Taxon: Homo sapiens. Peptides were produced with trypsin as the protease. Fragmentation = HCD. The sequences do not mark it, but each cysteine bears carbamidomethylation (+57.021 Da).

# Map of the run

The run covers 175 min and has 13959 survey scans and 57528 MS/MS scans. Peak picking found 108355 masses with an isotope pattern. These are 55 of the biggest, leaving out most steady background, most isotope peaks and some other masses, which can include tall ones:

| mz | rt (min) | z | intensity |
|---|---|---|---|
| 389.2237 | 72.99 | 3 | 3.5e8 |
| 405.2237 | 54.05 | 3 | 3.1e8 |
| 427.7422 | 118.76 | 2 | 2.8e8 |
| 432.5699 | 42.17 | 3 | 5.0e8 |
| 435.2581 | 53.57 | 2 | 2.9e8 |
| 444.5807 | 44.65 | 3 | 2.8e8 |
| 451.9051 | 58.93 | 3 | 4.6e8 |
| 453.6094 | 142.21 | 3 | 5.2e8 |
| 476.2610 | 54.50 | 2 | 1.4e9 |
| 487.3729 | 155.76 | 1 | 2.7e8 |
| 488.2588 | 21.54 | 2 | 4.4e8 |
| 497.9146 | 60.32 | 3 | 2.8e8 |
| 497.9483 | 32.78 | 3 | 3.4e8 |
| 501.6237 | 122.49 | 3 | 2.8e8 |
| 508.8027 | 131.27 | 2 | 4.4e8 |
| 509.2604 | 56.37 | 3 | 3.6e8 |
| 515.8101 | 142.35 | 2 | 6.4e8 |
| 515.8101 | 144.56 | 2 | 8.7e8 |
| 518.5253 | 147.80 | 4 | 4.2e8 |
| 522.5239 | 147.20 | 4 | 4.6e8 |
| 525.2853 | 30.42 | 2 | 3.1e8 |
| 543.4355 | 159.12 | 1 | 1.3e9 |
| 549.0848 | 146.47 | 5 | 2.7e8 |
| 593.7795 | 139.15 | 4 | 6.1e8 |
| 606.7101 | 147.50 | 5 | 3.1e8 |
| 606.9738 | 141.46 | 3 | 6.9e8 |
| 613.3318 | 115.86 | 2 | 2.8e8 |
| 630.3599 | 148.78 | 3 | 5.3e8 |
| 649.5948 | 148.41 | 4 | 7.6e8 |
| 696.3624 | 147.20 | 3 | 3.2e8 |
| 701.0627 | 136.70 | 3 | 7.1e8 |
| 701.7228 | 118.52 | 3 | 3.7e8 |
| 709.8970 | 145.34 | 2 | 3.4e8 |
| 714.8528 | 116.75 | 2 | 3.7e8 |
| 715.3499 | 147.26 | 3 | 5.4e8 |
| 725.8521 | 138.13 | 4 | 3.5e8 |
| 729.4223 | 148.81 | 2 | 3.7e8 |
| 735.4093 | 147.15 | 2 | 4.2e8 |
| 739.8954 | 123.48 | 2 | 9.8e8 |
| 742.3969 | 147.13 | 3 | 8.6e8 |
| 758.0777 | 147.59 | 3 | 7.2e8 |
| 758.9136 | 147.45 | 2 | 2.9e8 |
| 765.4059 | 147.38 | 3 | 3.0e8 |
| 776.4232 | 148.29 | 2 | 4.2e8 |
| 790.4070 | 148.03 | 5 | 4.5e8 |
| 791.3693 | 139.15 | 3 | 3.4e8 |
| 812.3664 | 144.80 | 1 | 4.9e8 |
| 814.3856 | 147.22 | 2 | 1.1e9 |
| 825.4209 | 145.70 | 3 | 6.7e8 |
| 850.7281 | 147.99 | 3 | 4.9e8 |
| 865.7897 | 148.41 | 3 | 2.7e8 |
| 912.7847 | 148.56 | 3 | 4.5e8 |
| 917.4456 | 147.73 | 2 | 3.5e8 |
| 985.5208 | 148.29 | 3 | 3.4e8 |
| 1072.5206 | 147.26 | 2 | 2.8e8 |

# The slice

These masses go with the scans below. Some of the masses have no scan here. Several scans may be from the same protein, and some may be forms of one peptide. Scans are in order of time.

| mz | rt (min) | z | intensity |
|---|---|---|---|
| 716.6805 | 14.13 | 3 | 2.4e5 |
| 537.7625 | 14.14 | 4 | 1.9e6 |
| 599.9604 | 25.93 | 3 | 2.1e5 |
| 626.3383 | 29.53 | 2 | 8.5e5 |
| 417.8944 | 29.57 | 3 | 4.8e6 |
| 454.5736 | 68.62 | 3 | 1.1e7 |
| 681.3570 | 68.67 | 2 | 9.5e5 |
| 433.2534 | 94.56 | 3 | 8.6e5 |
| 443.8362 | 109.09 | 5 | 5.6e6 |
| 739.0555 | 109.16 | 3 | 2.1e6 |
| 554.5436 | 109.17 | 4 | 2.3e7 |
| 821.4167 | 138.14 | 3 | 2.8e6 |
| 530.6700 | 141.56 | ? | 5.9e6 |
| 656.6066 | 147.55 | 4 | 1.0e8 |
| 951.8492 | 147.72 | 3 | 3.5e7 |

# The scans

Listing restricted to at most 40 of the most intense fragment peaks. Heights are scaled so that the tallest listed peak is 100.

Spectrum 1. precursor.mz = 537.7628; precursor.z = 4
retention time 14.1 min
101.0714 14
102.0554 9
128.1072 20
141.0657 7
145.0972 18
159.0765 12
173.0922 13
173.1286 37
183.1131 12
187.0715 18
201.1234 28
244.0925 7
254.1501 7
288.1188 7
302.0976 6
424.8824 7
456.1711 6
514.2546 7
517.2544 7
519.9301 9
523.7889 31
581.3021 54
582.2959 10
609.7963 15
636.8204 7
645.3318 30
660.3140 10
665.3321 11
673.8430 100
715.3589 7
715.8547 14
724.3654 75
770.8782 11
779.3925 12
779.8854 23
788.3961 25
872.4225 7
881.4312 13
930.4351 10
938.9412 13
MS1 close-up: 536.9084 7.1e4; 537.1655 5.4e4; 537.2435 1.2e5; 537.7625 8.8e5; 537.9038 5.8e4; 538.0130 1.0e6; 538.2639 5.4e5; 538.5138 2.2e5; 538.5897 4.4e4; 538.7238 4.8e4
Annotation: Imm-Q (101.07); Imm-E (102.06); internal TG-H2O (141.07); internal TA-CO (145.10); internal TG (159.08); internal TA (173.09); a2 (173.13); b2-H2O (183.11); internal AD (187.07); b2 (201.12); internal QD (244.09); b3-H2O (254.15); internal TAD (288.12); internal DGE (302.10); y9²⁺ (523.79); y10²⁺ (581.30); y11-NH3²⁺ (636.82); y11²⁺ (645.33); y12-NH3²⁺ (665.33); y12²⁺ (673.84); y13-H2O²⁺ (715.36); y13-NH3²⁺ (715.85); y13²⁺ (724.37); y14-H2O²⁺ (779.39); y14-NH3²⁺ (779.89); y14²⁺ (788.40); y16-H2O²⁺ (872.42); y16²⁺ (881.43); y17-NH3²⁺ (930.44); y17²⁺ (938.94)
Likeliest peptide: VTADGEQTGQDAERTNTRAK
Confidence: 90%

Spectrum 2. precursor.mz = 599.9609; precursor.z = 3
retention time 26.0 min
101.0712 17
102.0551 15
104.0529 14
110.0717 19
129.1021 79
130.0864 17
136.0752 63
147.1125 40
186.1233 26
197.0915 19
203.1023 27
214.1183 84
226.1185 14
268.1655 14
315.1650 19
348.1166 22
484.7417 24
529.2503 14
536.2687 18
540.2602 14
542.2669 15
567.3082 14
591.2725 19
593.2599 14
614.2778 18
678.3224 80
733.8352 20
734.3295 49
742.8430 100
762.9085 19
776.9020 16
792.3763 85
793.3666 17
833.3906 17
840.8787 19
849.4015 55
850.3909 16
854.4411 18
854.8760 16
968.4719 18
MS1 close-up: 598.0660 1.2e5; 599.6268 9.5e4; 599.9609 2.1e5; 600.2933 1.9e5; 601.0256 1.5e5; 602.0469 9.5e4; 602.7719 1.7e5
Annotation: Imm-E (102.06); Imm-H (110.07); y1-H2O (129.10); y1-NH3 (130.09); y1 (147.11); a2 (186.12); b2-NH3 (197.09); b2 (214.12); y11²⁺ (678.32); y12-H2O²⁺ (733.84); y12-NH3²⁺ (734.33); y12²⁺ (742.84); y13²⁺ (792.38); y14-NH3²⁺ (840.88); y14²⁺ (849.40)
Likeliest peptide: VNVEGIHCDRCRPGK picked at isotope +1
Confidence: 90%

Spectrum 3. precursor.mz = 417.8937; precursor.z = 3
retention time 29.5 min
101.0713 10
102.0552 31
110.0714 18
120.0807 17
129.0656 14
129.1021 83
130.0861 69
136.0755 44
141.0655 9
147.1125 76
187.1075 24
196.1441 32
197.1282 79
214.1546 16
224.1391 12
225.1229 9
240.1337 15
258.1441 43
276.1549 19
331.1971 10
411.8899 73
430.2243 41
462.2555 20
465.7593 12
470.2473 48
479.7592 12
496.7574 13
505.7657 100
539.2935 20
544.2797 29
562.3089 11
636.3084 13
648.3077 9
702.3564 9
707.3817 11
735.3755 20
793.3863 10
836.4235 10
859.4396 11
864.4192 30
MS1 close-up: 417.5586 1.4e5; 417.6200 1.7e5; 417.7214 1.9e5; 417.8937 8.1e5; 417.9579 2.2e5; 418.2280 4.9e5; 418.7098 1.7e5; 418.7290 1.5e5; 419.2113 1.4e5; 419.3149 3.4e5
Annotation: a1 (101.07); Imm-E (102.06); y1-H2O (129.10); y1-NH3 (130.09); Imm-Y (136.08); y1 (147.11); internal SV (187.11); a2 (214.15); b2-H2O (224.14); b2-NH3 (225.12); y2-H2O (258.14); y2 (276.15); precursor-H2O³⁺ (411.89); b8-H2O²⁺ (430.22); y4 (462.26); y8²⁺ (470.25); b9-H2O²⁺ (479.76); y9-H2O²⁺ (496.76); y9²⁺ (505.77); b5-NH3 (539.29); b10-H2O²⁺ (544.28); y10²⁺ (562.31); b6-NH3 (702.36); b8-H2O (859.44)
Likeliest peptide: QLASRYASVEK
Confidence: 99%

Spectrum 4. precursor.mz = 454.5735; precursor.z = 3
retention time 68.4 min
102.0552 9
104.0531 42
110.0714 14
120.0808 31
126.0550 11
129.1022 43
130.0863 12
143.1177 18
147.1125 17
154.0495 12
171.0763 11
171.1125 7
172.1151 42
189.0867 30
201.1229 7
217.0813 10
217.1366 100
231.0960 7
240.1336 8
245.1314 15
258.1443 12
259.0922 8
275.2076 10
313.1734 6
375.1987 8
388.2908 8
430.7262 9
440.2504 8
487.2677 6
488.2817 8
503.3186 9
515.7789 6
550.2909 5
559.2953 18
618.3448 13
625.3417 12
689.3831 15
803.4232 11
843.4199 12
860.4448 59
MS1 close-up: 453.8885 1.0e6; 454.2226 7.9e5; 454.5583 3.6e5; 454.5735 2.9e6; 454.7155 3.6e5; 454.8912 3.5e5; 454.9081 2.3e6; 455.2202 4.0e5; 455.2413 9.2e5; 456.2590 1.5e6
Annotation: Imm-M (104.05); y1-H2O (129.10); y1-NH3 (130.09); internal GI-CO (143.12); y1 (147.11); internal GI (171.11); internal LS (201.12); a2 (217.14); internal LSG-H2O (240.13); b2 (245.13); internal LSG (258.14); y2 (275.21); y3 (388.29); y8²⁺ (430.73); y9²⁺ (487.27); y4 (503.32); y10²⁺ (515.78); y11-H2O²⁺ (550.29); b6 (559.30); y5 (618.34); y6 (689.38); y7 (803.42); y8-NH3 (843.42); y8 (860.44)
Likeliest peptide: MLSGIGNADDLKK
Confidence: 99%

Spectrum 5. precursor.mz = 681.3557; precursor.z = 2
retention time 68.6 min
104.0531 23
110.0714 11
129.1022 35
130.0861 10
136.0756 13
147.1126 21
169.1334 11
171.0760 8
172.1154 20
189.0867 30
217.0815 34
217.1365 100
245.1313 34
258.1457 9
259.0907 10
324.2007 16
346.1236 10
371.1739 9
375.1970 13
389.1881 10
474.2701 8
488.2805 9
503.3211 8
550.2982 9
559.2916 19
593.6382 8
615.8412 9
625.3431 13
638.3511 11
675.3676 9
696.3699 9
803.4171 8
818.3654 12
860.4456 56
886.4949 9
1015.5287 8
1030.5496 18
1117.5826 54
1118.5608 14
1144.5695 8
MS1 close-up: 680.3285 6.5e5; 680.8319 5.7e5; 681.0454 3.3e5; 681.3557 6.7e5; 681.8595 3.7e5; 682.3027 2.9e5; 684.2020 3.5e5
Same neutral mass as scan 4, at another charge and at about the same time. Recurring here: scan 4's b2, b6, y1, y4, y7 and y8.
Annotation: Imm-M (104.05); y1-H2O (129.10); y1-NH3 (130.09); y1 (147.11); a2 (217.14); b2 (245.13); internal LSG (258.15); b4-H2O (371.17); b4 (389.19); y4 (503.32); y11-H2O²⁺ (550.30); b6 (559.29); y12²⁺ (615.84); y7 (803.42); y8 (860.45); y10 (1030.55); y11 (1117.58)
Likeliest peptide: MLSGIGNADDLKK
Confidence: 99%

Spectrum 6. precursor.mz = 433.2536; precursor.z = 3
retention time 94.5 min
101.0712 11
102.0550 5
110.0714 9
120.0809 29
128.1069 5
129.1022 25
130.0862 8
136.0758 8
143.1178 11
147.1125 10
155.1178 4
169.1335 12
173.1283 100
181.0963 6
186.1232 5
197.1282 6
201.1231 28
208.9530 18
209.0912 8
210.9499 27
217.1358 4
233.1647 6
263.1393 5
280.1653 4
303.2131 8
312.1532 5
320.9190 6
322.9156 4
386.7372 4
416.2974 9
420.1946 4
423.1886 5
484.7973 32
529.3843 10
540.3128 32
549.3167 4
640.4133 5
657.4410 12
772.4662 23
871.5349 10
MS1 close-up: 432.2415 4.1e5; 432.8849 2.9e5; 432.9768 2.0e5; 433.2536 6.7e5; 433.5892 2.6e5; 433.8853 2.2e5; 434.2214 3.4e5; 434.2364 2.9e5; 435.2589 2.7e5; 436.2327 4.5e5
Annotation: Imm-Q (101.07); Imm-E (102.06); y1-H2O (129.10); y1-NH3 (130.09); y1 (147.11); internal PV-CO (169.13); a2 (173.13); internal PV (197.13); b2 (201.12); y2 (303.21); b3-H2O (312.15); y6²⁺ (386.74); y3 (416.30); y8²⁺ (484.80); y4 (529.38); y9-H2O²⁺ (540.31); y9²⁺ (549.32); y5-NH3 (640.41); y5 (657.44); y6 (772.47); y7 (871.53)
Likeliest peptide: TVEPVDQLLRK
Confidence: 99%

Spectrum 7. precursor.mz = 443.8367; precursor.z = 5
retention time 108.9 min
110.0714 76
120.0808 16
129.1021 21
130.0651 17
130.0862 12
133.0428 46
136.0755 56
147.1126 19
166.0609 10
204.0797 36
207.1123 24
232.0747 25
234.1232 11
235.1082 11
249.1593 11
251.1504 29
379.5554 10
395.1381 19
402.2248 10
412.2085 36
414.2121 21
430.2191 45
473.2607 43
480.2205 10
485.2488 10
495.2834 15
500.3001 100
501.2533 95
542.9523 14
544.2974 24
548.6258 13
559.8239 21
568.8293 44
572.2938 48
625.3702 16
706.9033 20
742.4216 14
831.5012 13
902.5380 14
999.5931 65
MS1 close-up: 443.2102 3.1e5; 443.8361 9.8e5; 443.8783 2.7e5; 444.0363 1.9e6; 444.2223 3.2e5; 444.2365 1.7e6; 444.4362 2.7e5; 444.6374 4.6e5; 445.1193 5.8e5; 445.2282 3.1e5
Annotation: Imm-H (110.07); y1-H2O (129.10); y1-NH3 (130.09); Imm-C(cam) (133.04); Imm-Y (136.08); y1 (147.11); internal AC-CO (204.08); internal AY-CO (207.11); internal AC (232.07); internal AY (235.11); internal LH (251.15); y10³⁺ (379.56); internal CAY (395.14); a3 (402.22); b3-H2O (412.21); internal YLH (414.21); b3 (430.22); a4 (473.26); internal AYLH (485.25); y13³⁺ (495.28); y9²⁺ (500.30); b4 (501.25); a5 (544.30); y14³⁺ (548.63); y10-H2O²⁺ (559.82); y10²⁺ (568.83); b5 (572.29); y11²⁺ (625.37); y12²⁺ (706.90); y13²⁺ (742.42); y7 (831.50); y8 (902.54); y9 (999.59)
Likeliest peptide: RWSAACAYLHPALSRTNLK
Confidence: 99%

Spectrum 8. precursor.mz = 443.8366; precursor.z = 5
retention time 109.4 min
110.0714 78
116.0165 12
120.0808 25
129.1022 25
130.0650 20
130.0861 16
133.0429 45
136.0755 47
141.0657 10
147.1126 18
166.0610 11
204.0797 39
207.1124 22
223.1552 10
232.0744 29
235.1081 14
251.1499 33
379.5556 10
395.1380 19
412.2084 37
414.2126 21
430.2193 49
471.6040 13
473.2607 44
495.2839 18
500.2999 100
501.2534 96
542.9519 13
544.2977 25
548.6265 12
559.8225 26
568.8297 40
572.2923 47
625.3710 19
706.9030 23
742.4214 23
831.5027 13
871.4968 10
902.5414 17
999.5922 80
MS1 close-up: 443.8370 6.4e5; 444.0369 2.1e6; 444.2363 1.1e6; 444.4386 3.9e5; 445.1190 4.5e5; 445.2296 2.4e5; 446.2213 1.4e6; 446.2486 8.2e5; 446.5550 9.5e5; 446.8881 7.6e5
The same precursor as scan 7. Recurring here: that scan's y9²⁺, y10²⁺, y10³⁺, y11²⁺, y12²⁺, y13²⁺, y13³⁺ and y14³⁺.
Annotation: Imm-H (110.07); y1-H2O (129.10); y1-NH3 (130.09); Imm-C(cam) (133.04); Imm-Y (136.08); y1 (147.11); internal AC-CO (204.08); internal AY-CO (207.11); internal LH-CO (223.16); internal AC (232.07); internal AY (235.11); internal LH (251.15); y10³⁺ (379.56); internal CAY (395.14); b3-H2O (412.21); internal YLH (414.21); b3 (430.22); y12³⁺ (471.60); a4 (473.26); y13³⁺ (495.28); y9²⁺ (500.30); b4 (501.25); a5 (544.30); y14³⁺ (548.63); y10-H2O²⁺ (559.82); y10²⁺ (568.83); b5 (572.29); y11²⁺ (625.37); y12²⁺ (706.90); y13²⁺ (742.42); y7 (831.50); y8 (902.54); y9 (999.59)
Likeliest peptide: RWSAACAYLHPALSRTNLK
Confidence: 99%

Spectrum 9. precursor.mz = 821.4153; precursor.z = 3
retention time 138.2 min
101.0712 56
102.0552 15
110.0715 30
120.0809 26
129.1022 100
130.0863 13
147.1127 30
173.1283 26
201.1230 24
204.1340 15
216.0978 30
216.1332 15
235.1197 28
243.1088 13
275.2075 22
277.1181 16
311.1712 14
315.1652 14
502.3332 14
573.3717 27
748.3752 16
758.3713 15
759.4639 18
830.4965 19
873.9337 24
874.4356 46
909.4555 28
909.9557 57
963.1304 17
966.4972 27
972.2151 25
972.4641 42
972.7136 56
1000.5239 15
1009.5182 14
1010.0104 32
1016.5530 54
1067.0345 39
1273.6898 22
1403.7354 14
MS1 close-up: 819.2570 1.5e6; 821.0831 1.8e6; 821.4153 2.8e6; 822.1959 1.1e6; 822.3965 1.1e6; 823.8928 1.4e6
Annotation: Imm-Q (101.07); Imm-E (102.06); y1-H2O (129.10); y1-NH3 (130.09); y1 (147.11); a2 (173.13); b2 (201.12); y2 (275.21); b3-H2O (311.17); internal GSLG (315.17); y4 (502.33); y5 (573.37); y7 (830.50); y16²⁺ (873.93); y16²⁺ M+1 (874.44); y17²⁺ (909.46); y17²⁺ M+1 (909.96); y19²⁺ (1009.52); y9 (1016.55); y20²⁺ (1067.03); y12 (1273.69)
Likeliest peptide: LSQN(deam)SLASQEEGSLGEAWAQVKK picked at isotope +1
Confidence: 45%
Other contenders: LSQNSLASQ(deam)EEGSLGEAWAQVKK picked at isotope +1 (prob. 25%); LSQNSLASQEEGSLGEAWAQVKK picked at isotope +2 (prob. 20%)

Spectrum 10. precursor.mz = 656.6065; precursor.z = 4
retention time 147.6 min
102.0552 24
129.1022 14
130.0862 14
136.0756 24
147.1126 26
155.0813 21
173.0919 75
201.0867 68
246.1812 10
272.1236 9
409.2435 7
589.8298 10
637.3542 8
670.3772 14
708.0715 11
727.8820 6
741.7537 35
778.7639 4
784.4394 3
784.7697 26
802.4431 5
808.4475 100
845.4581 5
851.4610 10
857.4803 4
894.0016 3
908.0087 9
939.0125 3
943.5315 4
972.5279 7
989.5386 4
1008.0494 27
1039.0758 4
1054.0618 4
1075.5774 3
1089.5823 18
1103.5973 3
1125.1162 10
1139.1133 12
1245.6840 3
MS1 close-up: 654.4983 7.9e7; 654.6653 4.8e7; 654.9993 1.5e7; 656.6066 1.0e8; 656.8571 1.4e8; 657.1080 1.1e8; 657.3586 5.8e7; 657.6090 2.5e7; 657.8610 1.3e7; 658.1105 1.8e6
Annotation: Imm-E (102.06); y1-H2O (129.10); y1-NH3 (130.09); Imm-Y (136.08); y1 (147.11); a2 (173.09); b2 (201.09); y2 (246.18); b3 (272.12); y3 (409.24); y11²⁺ (589.83); y5 (637.35); y18³⁺ (670.38); y19³⁺ (708.07); y13²⁺ (727.88); y20³⁺ (741.75); y21³⁺ (784.77); y22³⁺ (808.45); y23³⁺ (851.46)
Likeliest peptide: AEAETLVSRVLFEGTRAVGVEYVK
Confidence: 99%

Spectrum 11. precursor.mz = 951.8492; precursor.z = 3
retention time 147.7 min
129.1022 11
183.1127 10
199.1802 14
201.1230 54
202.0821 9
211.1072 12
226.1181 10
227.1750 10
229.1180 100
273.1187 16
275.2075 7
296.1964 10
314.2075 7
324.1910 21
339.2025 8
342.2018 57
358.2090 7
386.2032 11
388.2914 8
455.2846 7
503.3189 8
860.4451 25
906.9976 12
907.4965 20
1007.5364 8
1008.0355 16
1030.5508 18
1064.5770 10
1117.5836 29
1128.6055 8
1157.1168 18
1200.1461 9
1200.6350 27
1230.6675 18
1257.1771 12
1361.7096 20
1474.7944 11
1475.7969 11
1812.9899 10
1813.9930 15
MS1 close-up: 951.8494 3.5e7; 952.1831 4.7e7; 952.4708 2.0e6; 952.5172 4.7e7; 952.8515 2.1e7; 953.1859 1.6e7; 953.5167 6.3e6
Compared with scan 4, the neutral mass is about 1491.83 Da heavier. Recurring here: that scan's y2, y3, y4 and y8.
Annotation: y1-H2O (129.10); internal IL-CO (199.18); a2 (201.12); internal NS (202.08); b2-H2O (211.11); internal PQ (226.12); internal IL (227.18); b2 (229.12); internal SGGA (273.12); y2 (275.21); a3 (314.21); b3-H2O (324.19); internal PQL (339.20); b3 (342.20); internal AINS (386.20); y3 (388.29); b4 (455.28); y4 (503.32); y8 (860.45); y17²⁺ (907.00); y17²⁺ M+1 (907.50); y19²⁺ (1007.54); y19²⁺ M+1 (1008.04); y10 (1030.55); y11 (1117.58); y12 (1230.67); y13 (1361.71); y14 (1474.79); b15-NH3 (1475.80); y17 (1812.99); y17 M+1 (1813.99)
Likeliest peptide: EVILSGGAINSPQLLMLSGIGNADDLKK
Confidence: 99%

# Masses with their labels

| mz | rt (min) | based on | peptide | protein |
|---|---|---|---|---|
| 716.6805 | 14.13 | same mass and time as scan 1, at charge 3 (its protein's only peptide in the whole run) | VTADGEQTGQDAERTNTRAK | LAMA2 (rests on one peptide) |
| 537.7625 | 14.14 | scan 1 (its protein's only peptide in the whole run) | VTADGEQTGQDAERTNTRAK | LAMA2 (rests on one peptide) |
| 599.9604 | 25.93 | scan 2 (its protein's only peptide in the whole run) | VNVEGIHCDRCRPGK picked at isotope +1 | LAMA2 (rests on one peptide) |
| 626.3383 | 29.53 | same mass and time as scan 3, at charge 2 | QLASRYASVEK | GAS7 |
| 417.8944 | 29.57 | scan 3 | QLASRYASVEK | GAS7 |
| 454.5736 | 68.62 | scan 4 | MLSGIGNADDLKK | CHDH |
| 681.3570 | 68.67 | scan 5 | MLSGIGNADDLKK | CHDH |
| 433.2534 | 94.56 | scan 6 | TVEPVDQLLRK | GAS7 |
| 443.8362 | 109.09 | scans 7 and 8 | RWSAACAYLHPALSRTNLK | CHDH |
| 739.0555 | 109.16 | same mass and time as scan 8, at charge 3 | RWSAACAYLHPALSRTNLK | CHDH |
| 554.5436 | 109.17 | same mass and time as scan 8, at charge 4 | RWSAACAYLHPALSRTNLK | CHDH |
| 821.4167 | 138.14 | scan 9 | LSQN(deam)SLASQEEGSLGEAWAQVKK picked at isotope +1 (uncertain) | GAS7 |
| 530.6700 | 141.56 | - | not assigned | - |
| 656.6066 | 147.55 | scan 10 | AEAETLVSRVLFEGTRAVGVEYVK | CHDH |
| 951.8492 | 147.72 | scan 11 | EVILSGGAINSPQLLMLSGIGNADDLKK | CHDH |

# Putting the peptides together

- Scans 1 and 2: 2 peptides of Laminin subunit alpha-2 (LAMA2, P24043). These scans cover residues 1138-1152 and 1657-1676 of its 3122 residues.
- Scans 3, 6 and 9: 3 peptides of Growth arrest-specific protein 7 (GAS7, O60861). These scans cover residues 258-280, 328-338 and 440-450 of its 476 residues.
- Scans 4, 5, 7, 8, 10 and 11: 4 peptides of Choline dehydrogenase, mitochondrial (CHDH, Q8NE62). These scans cover residues 237-279 and 291-318 of its 594 residues.